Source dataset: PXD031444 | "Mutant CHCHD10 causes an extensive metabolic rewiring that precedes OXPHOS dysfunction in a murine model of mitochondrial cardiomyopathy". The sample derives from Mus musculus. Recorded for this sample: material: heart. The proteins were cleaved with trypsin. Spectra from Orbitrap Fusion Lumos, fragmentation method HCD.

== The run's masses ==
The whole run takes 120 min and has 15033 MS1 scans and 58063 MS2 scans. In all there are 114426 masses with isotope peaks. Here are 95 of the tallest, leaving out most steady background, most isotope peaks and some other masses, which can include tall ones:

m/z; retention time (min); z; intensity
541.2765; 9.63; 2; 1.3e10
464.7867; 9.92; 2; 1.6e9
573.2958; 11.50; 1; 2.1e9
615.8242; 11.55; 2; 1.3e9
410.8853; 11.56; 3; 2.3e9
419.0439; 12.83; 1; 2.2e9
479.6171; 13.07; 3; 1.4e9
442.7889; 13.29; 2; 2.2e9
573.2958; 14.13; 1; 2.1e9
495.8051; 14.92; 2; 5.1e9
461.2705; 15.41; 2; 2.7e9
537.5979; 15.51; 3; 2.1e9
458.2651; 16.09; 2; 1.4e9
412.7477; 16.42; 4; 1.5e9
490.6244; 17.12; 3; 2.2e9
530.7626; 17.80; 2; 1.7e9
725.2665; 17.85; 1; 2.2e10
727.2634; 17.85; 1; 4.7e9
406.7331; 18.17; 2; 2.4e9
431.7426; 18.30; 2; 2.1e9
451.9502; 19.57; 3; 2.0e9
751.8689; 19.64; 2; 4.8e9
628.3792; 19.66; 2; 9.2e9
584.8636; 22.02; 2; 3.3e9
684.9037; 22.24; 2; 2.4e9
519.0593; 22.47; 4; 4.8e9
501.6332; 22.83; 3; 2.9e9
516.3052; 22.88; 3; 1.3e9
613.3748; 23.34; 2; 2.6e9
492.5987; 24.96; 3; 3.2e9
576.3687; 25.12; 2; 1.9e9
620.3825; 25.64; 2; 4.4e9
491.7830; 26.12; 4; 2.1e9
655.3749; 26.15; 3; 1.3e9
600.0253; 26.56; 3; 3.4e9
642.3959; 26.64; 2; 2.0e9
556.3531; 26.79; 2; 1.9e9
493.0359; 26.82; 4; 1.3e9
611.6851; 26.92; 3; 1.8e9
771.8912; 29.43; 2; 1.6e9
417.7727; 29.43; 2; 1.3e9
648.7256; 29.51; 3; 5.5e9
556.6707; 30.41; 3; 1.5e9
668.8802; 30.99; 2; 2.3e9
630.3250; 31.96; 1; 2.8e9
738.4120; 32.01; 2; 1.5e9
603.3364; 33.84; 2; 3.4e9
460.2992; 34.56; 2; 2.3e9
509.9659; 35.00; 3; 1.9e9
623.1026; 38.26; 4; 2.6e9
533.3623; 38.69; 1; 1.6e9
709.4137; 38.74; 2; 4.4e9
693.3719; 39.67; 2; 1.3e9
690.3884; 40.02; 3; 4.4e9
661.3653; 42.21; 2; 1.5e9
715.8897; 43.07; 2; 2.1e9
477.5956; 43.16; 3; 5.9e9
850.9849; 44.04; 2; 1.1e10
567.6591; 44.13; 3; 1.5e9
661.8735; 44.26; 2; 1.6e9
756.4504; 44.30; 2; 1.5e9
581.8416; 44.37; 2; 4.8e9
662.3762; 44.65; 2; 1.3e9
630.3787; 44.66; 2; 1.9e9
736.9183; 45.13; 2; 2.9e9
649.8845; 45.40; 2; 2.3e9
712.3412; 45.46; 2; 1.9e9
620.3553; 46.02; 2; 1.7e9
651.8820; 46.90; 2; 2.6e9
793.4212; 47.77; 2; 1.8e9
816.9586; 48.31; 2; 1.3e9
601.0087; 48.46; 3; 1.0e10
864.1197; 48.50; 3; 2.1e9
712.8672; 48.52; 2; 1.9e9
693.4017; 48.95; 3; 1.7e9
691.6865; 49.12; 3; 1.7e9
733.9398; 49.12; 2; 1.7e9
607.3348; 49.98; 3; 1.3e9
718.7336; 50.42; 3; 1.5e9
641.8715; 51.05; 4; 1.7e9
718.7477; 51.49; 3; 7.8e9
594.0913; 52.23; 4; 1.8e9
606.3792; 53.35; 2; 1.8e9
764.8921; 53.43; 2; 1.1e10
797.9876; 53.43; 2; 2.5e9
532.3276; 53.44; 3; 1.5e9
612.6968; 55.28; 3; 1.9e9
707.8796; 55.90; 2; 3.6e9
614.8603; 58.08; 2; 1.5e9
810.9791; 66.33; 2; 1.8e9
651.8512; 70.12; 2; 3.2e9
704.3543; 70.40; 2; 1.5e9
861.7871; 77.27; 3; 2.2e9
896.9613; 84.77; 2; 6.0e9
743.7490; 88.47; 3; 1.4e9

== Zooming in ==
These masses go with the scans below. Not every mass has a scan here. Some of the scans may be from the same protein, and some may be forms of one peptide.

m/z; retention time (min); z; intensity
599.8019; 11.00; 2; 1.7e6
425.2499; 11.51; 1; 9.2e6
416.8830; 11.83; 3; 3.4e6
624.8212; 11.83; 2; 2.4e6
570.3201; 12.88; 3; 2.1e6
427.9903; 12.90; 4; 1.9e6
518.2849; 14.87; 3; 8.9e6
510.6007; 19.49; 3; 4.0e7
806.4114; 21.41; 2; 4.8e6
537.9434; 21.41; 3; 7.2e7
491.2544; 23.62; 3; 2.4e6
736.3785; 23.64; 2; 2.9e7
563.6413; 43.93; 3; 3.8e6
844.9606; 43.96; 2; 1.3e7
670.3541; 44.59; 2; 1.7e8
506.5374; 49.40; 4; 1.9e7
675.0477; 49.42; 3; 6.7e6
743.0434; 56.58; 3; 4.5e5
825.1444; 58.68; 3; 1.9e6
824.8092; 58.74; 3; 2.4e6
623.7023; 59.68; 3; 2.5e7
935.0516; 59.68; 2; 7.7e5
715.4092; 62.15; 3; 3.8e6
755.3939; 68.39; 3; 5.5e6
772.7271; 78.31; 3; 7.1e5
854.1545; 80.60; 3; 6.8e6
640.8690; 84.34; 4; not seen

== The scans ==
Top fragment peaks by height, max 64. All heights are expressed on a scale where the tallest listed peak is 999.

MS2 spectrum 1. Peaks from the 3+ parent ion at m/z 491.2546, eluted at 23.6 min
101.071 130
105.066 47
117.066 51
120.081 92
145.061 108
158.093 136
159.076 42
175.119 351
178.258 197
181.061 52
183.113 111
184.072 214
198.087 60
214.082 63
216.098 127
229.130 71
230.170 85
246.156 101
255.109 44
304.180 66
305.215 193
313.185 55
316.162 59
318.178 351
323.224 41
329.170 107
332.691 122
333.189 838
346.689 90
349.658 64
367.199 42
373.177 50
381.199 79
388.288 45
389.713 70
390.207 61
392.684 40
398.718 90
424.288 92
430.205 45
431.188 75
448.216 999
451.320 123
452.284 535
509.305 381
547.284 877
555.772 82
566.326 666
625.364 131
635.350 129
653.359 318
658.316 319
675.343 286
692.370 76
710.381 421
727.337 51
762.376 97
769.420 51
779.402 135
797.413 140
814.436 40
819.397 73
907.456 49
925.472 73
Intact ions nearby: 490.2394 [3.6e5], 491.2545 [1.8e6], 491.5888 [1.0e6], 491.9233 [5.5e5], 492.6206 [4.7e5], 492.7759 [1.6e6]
Labelled peaks:
101.071 → imm Q
117.066 → int. GS-CO
120.081 → imm F
145.061 → int. GS
158.093 → y1-NH3
159.076 → int. SA
175.119 → y1
216.098 → y4-NH3(2+)
229.130 → y2-NH3
246.156 → y2
305.215 → whole tag
316.162 → y3-NH3
329.170 → y6-H2O(2+)
333.189 → y3
373.177 → y7-NH3(2+)
424.288 → a1
430.205 → y4-H2O
431.188 → y4-NH3
448.216 → y4
452.284 → b1
509.305 → b2
547.284 → y5
566.326 → b3
625.364 → a4
635.350 → b4-H2O
653.359 → b4
658.316 → y6-NH3
675.343 → y6
692.370 → b5-H2O
710.381 → b5
762.376 → y7
769.420 → a6
779.402 → b6-H2O
797.413 → b6
819.397 → y8
907.456 → b7-H2O
925.472 → b7
Match: [TMTpro]-FGGSGSQVDSAR - near certain

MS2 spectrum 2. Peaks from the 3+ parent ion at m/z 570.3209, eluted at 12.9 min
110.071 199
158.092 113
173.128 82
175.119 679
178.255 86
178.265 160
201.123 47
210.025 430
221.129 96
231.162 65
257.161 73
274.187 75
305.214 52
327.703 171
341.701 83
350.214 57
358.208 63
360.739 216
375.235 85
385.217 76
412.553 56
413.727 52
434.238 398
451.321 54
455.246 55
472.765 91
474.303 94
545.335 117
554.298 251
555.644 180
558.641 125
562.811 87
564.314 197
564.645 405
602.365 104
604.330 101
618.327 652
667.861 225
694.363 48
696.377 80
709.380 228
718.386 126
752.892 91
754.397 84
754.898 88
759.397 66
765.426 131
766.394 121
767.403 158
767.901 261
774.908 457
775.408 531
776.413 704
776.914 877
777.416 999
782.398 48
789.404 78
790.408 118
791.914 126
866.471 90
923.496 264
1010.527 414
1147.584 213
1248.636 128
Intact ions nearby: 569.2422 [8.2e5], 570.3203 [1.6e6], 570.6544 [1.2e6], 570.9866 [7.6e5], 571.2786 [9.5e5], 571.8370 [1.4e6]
Labelled peaks:
110.071 → imm H
158.092 → y1-NH3
173.128 → int. VT-CO
175.119 → y1
201.123 → int. VT
231.162 → b1(2+)
257.161 → y2-NH3
274.187 → y2
305.214 → whole tag
341.701 → b3-NH3(2+)
350.214 → b3(2+)
358.208 → y3-NH3
375.235 → y3
385.217 → b4-NH3(2+)
413.727 → b5-NH3(2+)
472.765 → b6(2+)
474.303 → y4
545.335 → b2-NH3
554.298 → b7(2+)
564.314 → precursor-H2O(3+)
564.645 → precursor-NH3(3+)
602.365 → y5
618.327 → b8(2+)
667.861 → b9(2+)
709.380 → b10-H2O(2+)
718.386 → b10(2+)
765.426 → y6
866.471 → y7
923.496 → y8
1010.527 → y9
1147.584 → y10
1248.636 → y11
Match: [TMTpro]-RTHSGTYQVTVR - near certain

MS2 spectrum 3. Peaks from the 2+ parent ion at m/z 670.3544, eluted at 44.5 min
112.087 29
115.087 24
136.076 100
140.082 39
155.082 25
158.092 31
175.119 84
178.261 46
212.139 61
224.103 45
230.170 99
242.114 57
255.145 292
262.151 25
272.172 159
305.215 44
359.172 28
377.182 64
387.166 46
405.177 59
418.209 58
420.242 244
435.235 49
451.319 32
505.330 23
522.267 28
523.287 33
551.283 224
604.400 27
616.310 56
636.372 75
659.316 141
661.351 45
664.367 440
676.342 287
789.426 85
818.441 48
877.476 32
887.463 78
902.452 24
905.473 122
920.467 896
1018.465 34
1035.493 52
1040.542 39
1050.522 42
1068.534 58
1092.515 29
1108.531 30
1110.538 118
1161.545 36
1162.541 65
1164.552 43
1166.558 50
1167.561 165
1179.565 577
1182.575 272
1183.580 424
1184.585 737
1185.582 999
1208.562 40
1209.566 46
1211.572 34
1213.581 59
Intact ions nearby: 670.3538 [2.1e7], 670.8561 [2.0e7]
Labelled peaks:
112.087 → imm R-NH3
136.076 → imm Y
155.082 → int. PG
158.092 → y1-NH3
175.119 → y1
224.103 → int. PGS-H2O
242.114 → int. PGS
255.145 → y2-NH3
272.172 → y2
305.215 → whole tag
405.177 → int. PGSY
418.209 → y3-NH3
420.242 → b1
435.235 → y3
522.267 → y4
523.287 → a2
551.283 → b2
636.372 → a3
659.316 → y6-NH3
661.351 → precursor-H2O(2+)
664.367 → b3
676.342 → y6
789.426 → y7
818.441 → b5
877.476 → a6
887.463 → b6-H2O
902.452 → y8-H2O
905.473 → b6
920.467 → y8
1040.542 → a7
1050.522 → b7-H2O
1068.534 → b7
Match: [TMTpro]-DMLPGSYPR - near certain

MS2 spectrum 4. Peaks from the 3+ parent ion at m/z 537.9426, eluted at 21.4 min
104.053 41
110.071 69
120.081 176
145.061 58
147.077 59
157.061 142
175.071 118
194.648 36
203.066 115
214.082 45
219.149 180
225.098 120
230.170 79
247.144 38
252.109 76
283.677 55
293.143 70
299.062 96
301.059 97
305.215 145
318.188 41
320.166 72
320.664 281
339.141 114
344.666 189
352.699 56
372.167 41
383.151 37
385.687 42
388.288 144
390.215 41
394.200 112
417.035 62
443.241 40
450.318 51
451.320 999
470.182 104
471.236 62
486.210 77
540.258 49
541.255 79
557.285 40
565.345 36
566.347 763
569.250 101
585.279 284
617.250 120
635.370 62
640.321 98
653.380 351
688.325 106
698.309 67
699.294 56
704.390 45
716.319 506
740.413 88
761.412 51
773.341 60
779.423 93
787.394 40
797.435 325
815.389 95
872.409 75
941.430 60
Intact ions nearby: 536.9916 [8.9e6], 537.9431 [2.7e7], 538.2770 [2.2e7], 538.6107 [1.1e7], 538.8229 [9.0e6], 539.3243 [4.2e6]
Labelled peaks:
104.053 → imm M
110.071 → imm H
120.081 → imm F
145.061 → int. GS
147.077 → int. SS-CO
157.061 → int. SS-H2O
175.071 → int. SS
203.066 → int. SD
219.149 → a2
225.098 → int. SH
247.144 → b2
252.109 → int. HN
283.677 → y2(2+)
293.143 → b5(2+)
305.215 → whole tag
318.188 → y3-H2O(2+)
339.141 → int. SHN
372.167 → int. FSH
383.151 → int. HNM
390.215 → y5-H2O(2+)
443.241 → a4
451.320 → y1
470.182 → int. SHNM
471.236 → b4
486.210 → int. FSHN
557.285 → a5
566.347 → y2
585.279 → b5
635.370 → y3-H2O
653.380 → y3
688.325 → a6
698.309 → b6-H2O
699.294 → b6-NH3
716.319 → b6
740.413 → y4
779.423 → y5-H2O
787.394 → a7
797.435 → y5
815.389 → b7
872.409 → b8
941.430 → b9-H2O
Match: VFSHNMVGSSDK[TMTpro] - near certain

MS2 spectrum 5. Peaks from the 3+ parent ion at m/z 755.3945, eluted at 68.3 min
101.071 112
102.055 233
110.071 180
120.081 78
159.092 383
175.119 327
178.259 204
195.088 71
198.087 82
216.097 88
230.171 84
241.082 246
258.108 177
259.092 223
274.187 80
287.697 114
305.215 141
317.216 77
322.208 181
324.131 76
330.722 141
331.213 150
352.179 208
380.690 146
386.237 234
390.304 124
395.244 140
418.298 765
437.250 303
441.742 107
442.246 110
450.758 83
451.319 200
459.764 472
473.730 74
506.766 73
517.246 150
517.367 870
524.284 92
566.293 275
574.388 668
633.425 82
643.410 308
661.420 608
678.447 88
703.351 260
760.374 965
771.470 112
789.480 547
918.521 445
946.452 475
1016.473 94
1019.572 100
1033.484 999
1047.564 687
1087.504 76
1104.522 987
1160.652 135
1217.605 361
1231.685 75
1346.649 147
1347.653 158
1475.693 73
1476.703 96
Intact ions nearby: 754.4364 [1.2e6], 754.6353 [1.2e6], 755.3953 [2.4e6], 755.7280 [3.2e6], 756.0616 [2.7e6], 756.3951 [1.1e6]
Labelled peaks:
101.071 → imm Q
102.055 → imm E
110.071 → imm H
159.092 → imm W
175.119 → y1
195.088 → int. GH
198.087 → int. SQ-H2O
216.097 → int. SQ
241.082 → int. EE-H2O
258.108 → int. QE
259.092 → int. EE
274.187 → y2
305.215 → whole tag
324.131 → int. GHE
352.179 → y5(2+)
380.690 → y6(2+)
390.304 → a1
418.298 → b1
437.250 → y3
473.730 → y7(2+)
517.246 → y8(2+)
517.367 → b2
566.293 → y4
574.388 → b3
633.425 → a4
643.410 → b4-H2O
661.420 → b4
703.351 → y5
760.374 → y6
771.470 → b5-H2O
789.480 → b5
918.521 → b6
946.452 → y7
1019.572 → a7
1033.484 → y8
1047.564 → b7
1087.504 → y9-NH3
1104.522 → y9
1160.652 → b8
1217.605 → y10
1231.685 → b9
1346.649 → y11
1347.653 → y11 M+1
1475.693 → y12
1476.703 → y12 M+1
Match: [TMTpro]-LVGSQEELASWGHEYVR - near certain

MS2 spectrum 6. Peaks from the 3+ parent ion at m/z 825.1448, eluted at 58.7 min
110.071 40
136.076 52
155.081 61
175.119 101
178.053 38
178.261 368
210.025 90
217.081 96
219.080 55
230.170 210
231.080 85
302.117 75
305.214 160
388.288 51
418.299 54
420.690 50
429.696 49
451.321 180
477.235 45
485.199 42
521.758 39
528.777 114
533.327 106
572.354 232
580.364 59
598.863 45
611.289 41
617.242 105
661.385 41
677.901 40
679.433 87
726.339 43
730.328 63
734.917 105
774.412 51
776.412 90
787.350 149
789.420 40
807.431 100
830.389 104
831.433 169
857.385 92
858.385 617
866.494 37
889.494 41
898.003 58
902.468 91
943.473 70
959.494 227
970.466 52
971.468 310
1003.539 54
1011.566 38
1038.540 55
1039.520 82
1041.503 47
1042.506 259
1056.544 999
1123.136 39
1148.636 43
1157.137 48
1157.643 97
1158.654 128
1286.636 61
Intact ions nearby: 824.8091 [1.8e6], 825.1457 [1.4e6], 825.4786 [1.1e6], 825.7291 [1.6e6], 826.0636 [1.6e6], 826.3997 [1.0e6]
Labelled peaks:
305.214 → whole tag
418.299 → b1
451.321 → y1
533.327 → b2
580.364 → y2
661.385 → b3
679.433 → y3
776.412 → b4
889.494 → b5
898.003 → y11-NH3(2+)
1003.539 → b6
Match: [TMTpro]-LDQDINATK[TMTpro]ADVEK[TMTpro] via the M+1 peak - near certain

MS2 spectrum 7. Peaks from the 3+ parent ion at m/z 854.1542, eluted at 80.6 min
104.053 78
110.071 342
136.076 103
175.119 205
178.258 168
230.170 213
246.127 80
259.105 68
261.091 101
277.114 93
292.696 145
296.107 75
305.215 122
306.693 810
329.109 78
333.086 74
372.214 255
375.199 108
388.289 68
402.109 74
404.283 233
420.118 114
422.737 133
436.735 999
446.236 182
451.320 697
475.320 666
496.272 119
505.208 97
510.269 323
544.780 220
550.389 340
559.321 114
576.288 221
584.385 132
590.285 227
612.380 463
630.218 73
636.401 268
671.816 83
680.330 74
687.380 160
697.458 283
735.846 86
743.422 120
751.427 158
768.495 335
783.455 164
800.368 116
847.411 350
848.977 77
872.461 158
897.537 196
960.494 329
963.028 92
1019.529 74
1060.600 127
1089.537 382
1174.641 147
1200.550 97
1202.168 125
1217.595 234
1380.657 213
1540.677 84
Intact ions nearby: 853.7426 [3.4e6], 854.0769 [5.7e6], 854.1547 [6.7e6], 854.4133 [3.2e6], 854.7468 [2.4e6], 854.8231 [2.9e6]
Labelled peaks:
104.053 → imm M
305.215 → whole tag
451.320 → y1
636.401 → y3
751.427 → y4
783.455 → b8(2+)
848.977 → b9(2+)
963.028 → b11(2+)
Match: [TMTpro]-SIEQLEK[TMTpro]EMLN[Deamidated]GQK[TMTpro] - toss-up

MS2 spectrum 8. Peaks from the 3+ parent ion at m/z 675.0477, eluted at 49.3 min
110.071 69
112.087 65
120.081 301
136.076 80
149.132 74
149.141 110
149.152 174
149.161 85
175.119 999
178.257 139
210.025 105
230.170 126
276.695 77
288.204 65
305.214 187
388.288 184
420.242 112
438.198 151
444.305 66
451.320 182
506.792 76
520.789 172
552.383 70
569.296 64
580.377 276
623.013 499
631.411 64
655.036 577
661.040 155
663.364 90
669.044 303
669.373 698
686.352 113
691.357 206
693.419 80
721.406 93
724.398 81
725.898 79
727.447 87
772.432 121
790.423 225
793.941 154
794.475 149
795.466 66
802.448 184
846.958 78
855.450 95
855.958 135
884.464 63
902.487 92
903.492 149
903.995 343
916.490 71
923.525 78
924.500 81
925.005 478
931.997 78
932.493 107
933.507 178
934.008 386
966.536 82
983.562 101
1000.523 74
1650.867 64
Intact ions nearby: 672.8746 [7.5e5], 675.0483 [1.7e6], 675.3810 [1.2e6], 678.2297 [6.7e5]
Labelled peaks:
112.087 → imm R-NH3
136.076 → imm Y
175.119 → y1
305.214 → whole tag
420.242 → b1
444.305 → y3
520.789 → b6(2+)
669.044 → precursor-H2O(3+)
669.373 → precursor-NH3(3+)
721.406 → b4
725.898 → b10(2+)
790.423 → b11(2+)
793.941 → y13-NH3(2+)
802.448 → y13(2+)
846.958 → b12(2+)
884.464 → b5
916.490 → b13-NH3(2+)
925.005 → b13(2+)
966.536 → y8-NH3
983.562 → y8
Match: [TMTpro]-DTSLYRPALEELRR - near certain

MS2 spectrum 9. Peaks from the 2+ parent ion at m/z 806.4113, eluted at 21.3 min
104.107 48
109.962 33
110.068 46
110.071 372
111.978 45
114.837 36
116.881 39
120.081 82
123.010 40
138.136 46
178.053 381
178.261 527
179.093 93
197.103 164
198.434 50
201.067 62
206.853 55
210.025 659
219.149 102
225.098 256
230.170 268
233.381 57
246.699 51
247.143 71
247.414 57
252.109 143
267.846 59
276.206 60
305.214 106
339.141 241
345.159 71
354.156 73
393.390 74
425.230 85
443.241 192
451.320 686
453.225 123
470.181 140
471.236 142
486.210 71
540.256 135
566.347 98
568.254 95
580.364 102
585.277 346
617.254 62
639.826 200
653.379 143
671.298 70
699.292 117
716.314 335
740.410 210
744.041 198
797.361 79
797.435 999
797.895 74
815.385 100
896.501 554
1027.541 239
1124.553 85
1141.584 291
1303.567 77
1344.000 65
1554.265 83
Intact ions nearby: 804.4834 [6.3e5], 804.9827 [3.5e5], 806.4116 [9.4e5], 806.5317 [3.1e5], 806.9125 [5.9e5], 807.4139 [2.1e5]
The same neutral mass as scan 4, at another charge and at about the same time. Shared peaks include scan 4's b5, b6, b7, y1, y2, y3, y4 and y5.
Labelled peaks:
110.071 → imm H
120.081 → imm F
197.103 → int. SH-CO
219.149 → a2
225.098 → int. SH
247.143 → b2
252.109 → int. HN
305.214 → whole tag
339.141 → int. SHN
345.159 → int. NMV
443.241 → a4
451.320 → y1
453.225 → b4-H2O
470.181 → int. SHNM
471.236 → b4
486.210 → int. FSHN
566.347 → y2
568.254 → b5-NH3
585.277 → b5
639.826 → y9(2+)
653.379 → y3
699.292 → b6-NH3
716.314 → b6
740.410 → y4
797.435 → y5
797.895 → precursor-NH3(2+)
815.385 → b7
896.501 → y6
1027.541 → y7
1124.553 → y8-NH3
1141.584 → y8
Match: VFSHNMVGSSDK[TMTpro] - near certain

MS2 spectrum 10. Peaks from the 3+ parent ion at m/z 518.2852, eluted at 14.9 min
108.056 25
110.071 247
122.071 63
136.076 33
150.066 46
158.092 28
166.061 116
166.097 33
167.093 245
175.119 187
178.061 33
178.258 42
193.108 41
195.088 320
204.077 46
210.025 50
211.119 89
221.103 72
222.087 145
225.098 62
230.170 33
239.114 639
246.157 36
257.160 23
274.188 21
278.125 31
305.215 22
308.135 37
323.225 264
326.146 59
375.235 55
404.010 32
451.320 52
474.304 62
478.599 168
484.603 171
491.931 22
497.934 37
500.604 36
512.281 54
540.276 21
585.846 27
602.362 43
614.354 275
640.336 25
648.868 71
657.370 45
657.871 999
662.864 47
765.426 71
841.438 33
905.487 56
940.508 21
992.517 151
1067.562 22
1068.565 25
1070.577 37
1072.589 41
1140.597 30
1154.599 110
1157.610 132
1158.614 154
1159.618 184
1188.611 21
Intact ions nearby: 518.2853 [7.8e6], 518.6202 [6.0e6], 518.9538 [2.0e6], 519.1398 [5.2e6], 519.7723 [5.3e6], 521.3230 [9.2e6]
Relative to scan 2, the neutral mass is about 156.11 Da lighter. Shared peaks include scan 2's y1, y2, y3, y4, y5 and y6. Shifted by that mass, divided by the ion's charge: scan 2's b8(2+) to 540.276 (b7(2+) here), b10(2+) to 640.336 (b9(2+) here).
Labelled peaks:
110.071 → imm H
136.076 → imm Y
158.092 → y1-NH3
175.119 → y1
257.160 → y2-NH3
274.188 → y2
305.215 → whole tag
375.235 → y3
474.304 → y4
512.281 → precursor-H2O(3+)
540.276 → b7(2+)
602.362 → y5
640.336 → b9(2+)
765.426 → y6
905.487 → y8-H2O
992.517 → y9-H2O
Match: [TMTpro]-THSGTYQVTVR - near certain

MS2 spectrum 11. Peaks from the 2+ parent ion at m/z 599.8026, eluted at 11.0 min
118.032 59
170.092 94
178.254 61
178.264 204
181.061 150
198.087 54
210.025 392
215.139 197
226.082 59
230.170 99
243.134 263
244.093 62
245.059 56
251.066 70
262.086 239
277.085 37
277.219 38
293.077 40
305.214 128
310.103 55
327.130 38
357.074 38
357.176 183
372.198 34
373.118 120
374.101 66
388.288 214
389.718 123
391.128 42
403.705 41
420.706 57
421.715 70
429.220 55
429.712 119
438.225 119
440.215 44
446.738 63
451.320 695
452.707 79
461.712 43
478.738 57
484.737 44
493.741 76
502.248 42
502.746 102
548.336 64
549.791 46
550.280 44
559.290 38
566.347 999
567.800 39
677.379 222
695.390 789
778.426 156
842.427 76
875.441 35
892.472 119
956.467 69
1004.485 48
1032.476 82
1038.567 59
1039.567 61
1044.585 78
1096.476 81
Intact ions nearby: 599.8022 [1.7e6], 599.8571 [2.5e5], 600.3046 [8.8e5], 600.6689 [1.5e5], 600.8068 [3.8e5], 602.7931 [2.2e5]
Labelled peaks:
215.139 → a2
226.082 → int. EN-H2O
243.134 → b2
244.093 → int. EN
262.086 → int. NM[Oxidation]
277.085 → int. M[Oxidation]E
305.214 → whole tag
357.176 → b3
373.118 → int. ENM[Oxidation]-H2O
389.718 → y4-CH4SO(2+)
391.128 → int. ENM[Oxidation]
421.715 → y4(2+)
440.215 → b4-CH4SO
446.738 → y5-CH4SO(2+)
451.320 → y1
478.738 → y5(2+)
548.336 → y2-H2O
566.347 → y2
567.800 → precursor-CH4SO(2+)
677.379 → y3-H2O
695.390 → y3
778.426 → y4-CH4SO
842.427 → y4
892.472 → y5-CH4SO
956.467 → y5
Match: IENM[Oxidation]EDK[TMTpro] - near certain

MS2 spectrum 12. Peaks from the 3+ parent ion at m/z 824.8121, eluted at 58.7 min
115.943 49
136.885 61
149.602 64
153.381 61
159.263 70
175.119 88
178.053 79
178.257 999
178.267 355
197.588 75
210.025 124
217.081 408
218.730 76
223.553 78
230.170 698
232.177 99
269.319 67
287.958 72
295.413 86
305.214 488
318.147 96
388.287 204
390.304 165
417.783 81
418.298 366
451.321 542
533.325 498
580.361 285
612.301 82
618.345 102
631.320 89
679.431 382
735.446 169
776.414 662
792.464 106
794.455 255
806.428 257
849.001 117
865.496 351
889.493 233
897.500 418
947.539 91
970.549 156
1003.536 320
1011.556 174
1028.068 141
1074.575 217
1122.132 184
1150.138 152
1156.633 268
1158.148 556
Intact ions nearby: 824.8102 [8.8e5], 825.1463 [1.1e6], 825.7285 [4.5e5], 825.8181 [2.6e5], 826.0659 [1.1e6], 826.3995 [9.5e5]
Labelled peaks:
305.214 → whole tag
390.304 → a1
418.298 → b1
451.321 → y1
533.325 → b2
580.361 → y2
679.431 → y3
735.446 → y8(2+)
776.414 → b4
792.464 → y9(2+)
794.455 → y4
849.001 → y10(2+)
865.496 → y5
889.493 → b5
897.500 → b11(2+)
970.549 → y12(2+)
1003.536 → b6
1011.556 → b13(2+)
1028.068 → y13(2+)
1074.575 → b7
Match: [TMTpro]-LDQDINATK[TMTpro]ADVEK[TMTpro] - near certain

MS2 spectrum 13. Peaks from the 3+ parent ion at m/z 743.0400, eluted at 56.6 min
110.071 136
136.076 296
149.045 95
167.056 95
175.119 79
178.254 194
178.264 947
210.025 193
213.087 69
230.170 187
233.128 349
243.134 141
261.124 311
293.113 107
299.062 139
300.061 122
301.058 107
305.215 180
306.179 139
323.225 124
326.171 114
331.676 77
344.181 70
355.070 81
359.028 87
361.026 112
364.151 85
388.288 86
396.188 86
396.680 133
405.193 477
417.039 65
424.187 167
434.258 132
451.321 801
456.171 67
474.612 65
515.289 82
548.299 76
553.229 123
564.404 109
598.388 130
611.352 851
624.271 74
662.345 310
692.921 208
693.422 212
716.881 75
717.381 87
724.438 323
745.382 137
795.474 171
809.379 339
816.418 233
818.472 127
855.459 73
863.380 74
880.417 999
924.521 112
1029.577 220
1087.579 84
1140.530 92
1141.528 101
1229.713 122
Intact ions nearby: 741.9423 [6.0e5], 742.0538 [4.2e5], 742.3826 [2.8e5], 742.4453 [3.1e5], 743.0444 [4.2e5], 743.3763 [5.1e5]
Labelled peaks:
136.076 → imm Y
305.215 → whole tag
306.179 → y2(2+)
364.151 → int. YEA
424.187 → int. PYY
434.258 → b1
451.321 → y1
548.299 → b2
553.229 → int. PYYE
611.352 → y2
624.271 → int. PYYEA
662.345 → b3
724.438 → y3
745.382 → b4-CH4SO
795.474 → y4
809.379 → b4
816.418 → b5-CH4SO
880.417 → b5
924.521 → y5
1087.579 → y6
1140.530 → b7
1141.528 → b7 M+1
Match: [TMTpro]-ENNM[Oxidation]APYYEALC[Carbamidomethyl]K[TMTpro] - near certain

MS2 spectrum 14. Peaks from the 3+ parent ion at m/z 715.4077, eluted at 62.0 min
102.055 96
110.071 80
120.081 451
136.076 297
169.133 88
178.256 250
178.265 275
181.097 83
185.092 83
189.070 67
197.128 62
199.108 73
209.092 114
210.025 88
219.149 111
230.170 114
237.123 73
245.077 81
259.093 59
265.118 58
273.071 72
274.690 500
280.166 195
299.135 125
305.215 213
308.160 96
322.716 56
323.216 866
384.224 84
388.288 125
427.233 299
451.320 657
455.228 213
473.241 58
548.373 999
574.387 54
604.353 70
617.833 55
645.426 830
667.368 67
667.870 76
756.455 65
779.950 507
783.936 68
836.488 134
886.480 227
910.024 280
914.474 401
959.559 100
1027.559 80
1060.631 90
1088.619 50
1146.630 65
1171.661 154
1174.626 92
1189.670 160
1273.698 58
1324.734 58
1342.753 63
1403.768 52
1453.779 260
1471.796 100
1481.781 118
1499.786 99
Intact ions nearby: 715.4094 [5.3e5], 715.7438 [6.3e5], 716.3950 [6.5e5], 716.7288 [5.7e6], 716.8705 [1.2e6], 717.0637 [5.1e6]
Labelled peaks:
102.055 → a1
120.081 → imm F
136.076 → imm Y
169.133 → int. PV-CO
197.128 → int. PV
199.108 → a2
209.092 → b2-H2O
237.123 → int. TY-CO
265.118 → int. TY
274.690 → y2(2+)
305.215 → whole tag
308.160 → b3-H2O
323.216 → y3(2+)
451.320 → y1
455.228 → b4-H2O
473.241 → b4
548.373 → y2
645.426 → y3
756.455 → y4-H2O
779.950 → y11(2+)
836.488 → y12(2+)
910.024 → y13(2+)
959.559 → y14(2+)
1088.619 → b10-H2O
1189.670 → b11-H2O
1471.796 → a13
1481.781 → b13-H2O
1499.786 → b13
Match: EPVFIPRPGITYEPPK[TMTpro] - near certain

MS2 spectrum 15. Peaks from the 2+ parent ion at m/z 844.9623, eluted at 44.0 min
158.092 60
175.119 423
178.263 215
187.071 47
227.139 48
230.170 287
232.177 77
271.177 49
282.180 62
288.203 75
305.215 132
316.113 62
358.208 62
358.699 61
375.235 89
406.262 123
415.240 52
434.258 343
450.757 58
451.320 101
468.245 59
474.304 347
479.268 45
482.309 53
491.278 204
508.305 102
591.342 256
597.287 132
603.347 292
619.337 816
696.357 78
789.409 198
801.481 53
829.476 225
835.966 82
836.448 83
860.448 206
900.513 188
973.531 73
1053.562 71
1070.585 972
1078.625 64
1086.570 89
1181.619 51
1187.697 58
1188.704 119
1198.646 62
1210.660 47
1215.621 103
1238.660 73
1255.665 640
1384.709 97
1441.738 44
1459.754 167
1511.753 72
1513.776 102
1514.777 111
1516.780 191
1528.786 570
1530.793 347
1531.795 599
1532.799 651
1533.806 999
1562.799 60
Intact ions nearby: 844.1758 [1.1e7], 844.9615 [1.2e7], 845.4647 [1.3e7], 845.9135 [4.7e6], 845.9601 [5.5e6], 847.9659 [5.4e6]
Labelled peaks:
158.092 → y1-NH3
175.119 → y1
187.071 → int. GE
271.177 → y2-NH3
282.180 → int. PLA
288.203 → y2
305.215 → whole tag
316.113 → int. GEE
358.208 → y3-NH3
375.235 → y3
406.262 → a1
434.258 → b1
468.245 → int. PLAGE
474.304 → y4
491.278 → b2
591.342 → a3
597.287 → int. PLAGEE
603.347 → y5
619.337 → b3
789.409 → y7
801.481 → a5
829.476 → b5
836.448 → precursor-NH3(2+)
860.448 → y8
900.513 → b6
973.531 → y9
1053.562 → y10-NH3
1070.585 → y10
1086.570 → b8
1181.619 → y11-NH3
1198.646 → y11
1215.621 → b9
1255.665 → y12
Match: [TMTpro]-EGQPLAGEEVSIR - near certain

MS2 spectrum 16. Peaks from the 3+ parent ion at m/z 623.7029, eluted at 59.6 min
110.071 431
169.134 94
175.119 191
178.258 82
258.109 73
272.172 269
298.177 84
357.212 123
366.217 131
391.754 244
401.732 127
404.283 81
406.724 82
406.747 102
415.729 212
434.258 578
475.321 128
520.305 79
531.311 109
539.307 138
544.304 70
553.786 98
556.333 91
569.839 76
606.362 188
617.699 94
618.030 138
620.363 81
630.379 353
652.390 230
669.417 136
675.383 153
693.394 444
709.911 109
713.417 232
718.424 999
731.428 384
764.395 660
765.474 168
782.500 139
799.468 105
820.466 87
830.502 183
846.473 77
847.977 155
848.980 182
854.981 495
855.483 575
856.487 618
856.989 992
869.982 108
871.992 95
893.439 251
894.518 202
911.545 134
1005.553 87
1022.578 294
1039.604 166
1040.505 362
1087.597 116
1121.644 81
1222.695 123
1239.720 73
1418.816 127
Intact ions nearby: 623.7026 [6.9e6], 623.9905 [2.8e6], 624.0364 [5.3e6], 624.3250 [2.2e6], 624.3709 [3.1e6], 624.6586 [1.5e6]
Labelled peaks:
175.119 → y1
258.109 → int. QE
272.172 → y2
298.177 → int. PVT
391.754 → y6(2+)
434.258 → b1
520.305 → y8(2+)
531.311 → b2
539.307 → y4-NH3
556.333 → y4
569.839 → y9(2+)
617.699 → precursor-H2O(3+)
618.030 → precursor-NH3(3+)
620.363 → y10(2+)
630.379 → b3
652.390 → y5-NH3
669.417 → y5
709.911 → y12-NH3(2+)
713.417 → b4-H2O
718.424 → y12(2+)
731.428 → b4
765.474 → y6-NH3
782.500 → y6
799.468 → b11(2+)
830.502 → b5
894.518 → y7-NH3
911.545 → y7
1022.578 → y8-NH3
1039.604 → y8
1087.597 → b7
1121.644 → y9-NH3
1222.695 → y10-NH3
1239.720 → y10
1418.816 → y12-NH3
Match: [TMTpro]-EPVTVQEILQRPR - near certain
Likely also present: [TMTpro]-VAMSHFEPSEYIR, charge 3, m/z 623.99; its peaks: b2 475.321, b3 606.362, b4 693.394, y6 764.395, y7 893.439, y8 1040.505

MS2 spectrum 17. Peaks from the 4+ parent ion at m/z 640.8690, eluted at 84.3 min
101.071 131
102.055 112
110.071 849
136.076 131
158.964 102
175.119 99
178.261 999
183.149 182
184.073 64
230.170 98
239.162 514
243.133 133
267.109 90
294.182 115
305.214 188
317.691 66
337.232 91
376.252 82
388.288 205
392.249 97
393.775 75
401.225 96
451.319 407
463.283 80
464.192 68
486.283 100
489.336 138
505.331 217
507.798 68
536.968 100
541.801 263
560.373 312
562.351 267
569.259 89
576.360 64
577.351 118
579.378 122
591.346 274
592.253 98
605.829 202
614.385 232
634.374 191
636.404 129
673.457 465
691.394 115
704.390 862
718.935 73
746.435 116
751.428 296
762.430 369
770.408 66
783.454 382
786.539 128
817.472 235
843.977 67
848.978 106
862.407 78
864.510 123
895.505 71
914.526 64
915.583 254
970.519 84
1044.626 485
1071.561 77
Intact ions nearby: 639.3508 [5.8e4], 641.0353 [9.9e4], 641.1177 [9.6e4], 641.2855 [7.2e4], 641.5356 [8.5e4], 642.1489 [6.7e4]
Labelled peaks:
101.071 → imm Q
102.055 → imm E
305.214 → whole tag
392.249 → b1
451.319 → y1
505.331 → b2
562.351 → y2-NH3
579.378 → y2
634.374 → b3
636.404 → y3
691.394 → int. EK[TMTpro]E
718.935 → b7(2+)
751.428 → y4
762.430 → b4
783.454 → b8(2+)
848.978 → b9(2+)
864.510 → y5
Match: [TMTpro]-SIEQLEK[TMTpro]EMLN[Deamidated]GQK[TMTpro] - very likely

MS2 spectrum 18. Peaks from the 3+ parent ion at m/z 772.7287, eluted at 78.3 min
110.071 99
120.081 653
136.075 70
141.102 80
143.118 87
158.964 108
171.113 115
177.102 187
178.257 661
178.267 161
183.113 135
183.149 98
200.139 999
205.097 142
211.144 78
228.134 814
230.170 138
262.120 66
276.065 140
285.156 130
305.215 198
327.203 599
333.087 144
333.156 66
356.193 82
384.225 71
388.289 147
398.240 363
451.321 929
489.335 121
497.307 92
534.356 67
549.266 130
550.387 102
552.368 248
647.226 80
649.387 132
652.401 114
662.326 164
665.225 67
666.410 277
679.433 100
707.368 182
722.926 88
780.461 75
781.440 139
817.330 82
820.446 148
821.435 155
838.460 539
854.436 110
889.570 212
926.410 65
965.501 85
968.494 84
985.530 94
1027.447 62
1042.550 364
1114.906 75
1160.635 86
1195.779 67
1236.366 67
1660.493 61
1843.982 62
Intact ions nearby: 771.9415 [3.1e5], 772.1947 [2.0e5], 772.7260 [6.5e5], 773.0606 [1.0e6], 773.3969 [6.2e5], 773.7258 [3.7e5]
Labelled peaks:
120.081 → imm F
143.118 → int. VA-CO
171.113 → int. VA
177.102 → int. GF-CO
200.139 → a2
205.097 → int. GF
228.134 → b2
262.120 → int. GFG
276.065 → int. C[Carbamidomethyl]D
285.156 → int. VGAG
305.215 → whole tag
327.203 → b3
333.087 → int. C[Carbamidomethyl]DG
333.156 → int. GAGF
398.240 → b4
451.321 → y1
497.307 → b5
534.356 → y2-H2O
552.368 → y2
649.387 → y3-NH3
666.410 → y3
781.440 → y4
820.446 → y5-H2O
821.435 → y5-NH3
838.460 → y5
968.494 → y6-NH3
985.530 → y6
1042.550 → y7
Match: NIVAVGAGFC[Carbamidomethyl]DGLGFGDNTK[TMTpro] - near certain

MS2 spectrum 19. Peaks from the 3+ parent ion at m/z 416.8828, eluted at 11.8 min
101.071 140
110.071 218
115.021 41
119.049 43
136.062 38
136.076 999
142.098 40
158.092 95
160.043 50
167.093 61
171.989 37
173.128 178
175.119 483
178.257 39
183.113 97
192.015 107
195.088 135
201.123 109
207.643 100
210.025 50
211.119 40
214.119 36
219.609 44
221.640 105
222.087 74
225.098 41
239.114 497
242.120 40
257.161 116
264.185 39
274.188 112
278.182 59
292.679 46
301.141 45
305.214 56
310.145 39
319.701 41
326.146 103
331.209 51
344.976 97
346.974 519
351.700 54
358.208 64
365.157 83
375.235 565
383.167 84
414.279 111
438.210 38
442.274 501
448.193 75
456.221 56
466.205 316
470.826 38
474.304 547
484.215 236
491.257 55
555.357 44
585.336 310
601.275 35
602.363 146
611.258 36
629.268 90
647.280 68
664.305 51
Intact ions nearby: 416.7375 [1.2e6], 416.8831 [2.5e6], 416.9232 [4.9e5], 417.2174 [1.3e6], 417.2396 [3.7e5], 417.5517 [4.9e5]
Compared with scan 10, the neutral mass is about 304.21 Da lighter. Recurring here: that scan's y1, y2, y3, y4 and y5.
Labelled peaks:
101.071 → imm Q
110.071 → imm H
136.076 → imm Y
158.092 → y1-NH3
173.128 → int. VT-CO
175.119 → y1
183.113 → int. VT-H2O
201.123 → int. VT
211.119 → a2
225.098 → int. HS
239.114 → b2
257.161 → y2-NH3
274.188 → y2
292.679 → y5-H2O(2+)
326.146 → b3
358.208 → y3-NH3
365.157 → b4-H2O
375.235 → y3
383.167 → b4
456.221 → a5
466.205 → b5-H2O
474.304 → y4
484.215 → b5
585.336 → y5-NH3
602.363 → y5
629.268 → b6-H2O
647.280 → b6
Match: THSGTYQVTVR - near certain

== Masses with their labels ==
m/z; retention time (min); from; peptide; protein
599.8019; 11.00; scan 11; IENM[Oxidation]EDK[TMTpro]; Mybpc3
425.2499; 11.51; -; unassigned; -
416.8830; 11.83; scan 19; THSGTYQVTVR; Mybpc3
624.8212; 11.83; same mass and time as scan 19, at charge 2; THSGTYQVTVR; Mybpc3
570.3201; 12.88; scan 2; [TMTpro]-RTHSGTYQVTVR; Mybpc3
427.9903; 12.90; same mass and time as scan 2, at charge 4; [TMTpro]-RTHSGTYQVTVR; Mybpc3
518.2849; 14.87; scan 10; [TMTpro]-THSGTYQVTVR; Mybpc3
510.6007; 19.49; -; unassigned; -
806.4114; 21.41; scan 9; VFSHNMVGSSDK[TMTpro]; Mybpc3
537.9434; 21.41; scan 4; VFSHNMVGSSDK[TMTpro]; Mybpc3
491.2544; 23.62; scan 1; [TMTpro]-FGGSGSQVDSAR; Psmd2
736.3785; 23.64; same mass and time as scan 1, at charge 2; [TMTpro]-FGGSGSQVDSAR; Psmd2
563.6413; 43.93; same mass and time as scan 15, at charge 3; [TMTpro]-EGQPLAGEEVSIR; Mybpc3
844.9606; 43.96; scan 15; [TMTpro]-EGQPLAGEEVSIR; Mybpc3
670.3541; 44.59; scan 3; [TMTpro]-DMLPGSYPR; Ndufb8
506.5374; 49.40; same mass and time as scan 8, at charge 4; [TMTpro]-DTSLYRPALEELRR; Psmd2
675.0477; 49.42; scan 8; [TMTpro]-DTSLYRPALEELRR; Psmd2
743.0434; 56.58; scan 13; [TMTpro]-ENNM[Oxidation]APYYEALC[Carbamidomethyl]K[TMTpro]; Psmd6
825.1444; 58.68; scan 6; [TMTpro]-LDQDINATK[TMTpro]ADVEK[TMTpro] via the M+1 peak; Trip10
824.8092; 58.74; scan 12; [TMTpro]-LDQDINATK[TMTpro]ADVEK[TMTpro]; Trip10
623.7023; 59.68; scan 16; [TMTpro]-EPVTVQEILQRPR; Mybpc3
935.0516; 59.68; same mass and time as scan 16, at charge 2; [TMTpro]-EPVTVQEILQRPR; Mybpc3
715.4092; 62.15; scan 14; EPVFIPRPGITYEPPK[TMTpro]; Mybpc3
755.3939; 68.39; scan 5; [TMTpro]-LVGSQEELASWGHEYVR; Psmd2
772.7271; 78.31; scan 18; NIVAVGAGFC[Carbamidomethyl]DGLGFGDNTK[TMTpro]; Gpd1
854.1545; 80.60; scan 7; [TMTpro]-SIEQLEK[TMTpro]EMLN[Deamidated]GQK[TMTpro] (uncertain); Gpd1, if the peptide is right
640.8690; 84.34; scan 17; [TMTpro]-SIEQLEK[TMTpro]EMLN[Deamidated]GQK[TMTpro]; Gpd1

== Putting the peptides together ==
- Scans 1, 5 and 8: 3 peptides of 26S proteasome non-ATPase regulatory subunit 2 (Psmd2, Q8VDM4). These scans cover residues 67-80, 144-160 and 358-369 of its 908 residues.
- Scans 2, 4, 9, 10, 11, 14, 15, 16 and 19: 7 peptides of Myosin-binding protein C, cardiac-type (Mybpc3, O70468). These scans cover residues 956-968, 1006-1018, 1033-1051, 1135-1146 and 1152-1167 of its 1270 residues.
- Scans 17 and 18: 2 peptides of Glycerol-3-phosphate dehydrogenase [NAD(+)], cytoplasmic (Gpd1, P13707). These scans cover residues 205-224 and 283-296 of its 349 residues. Scan 7 may belong here too.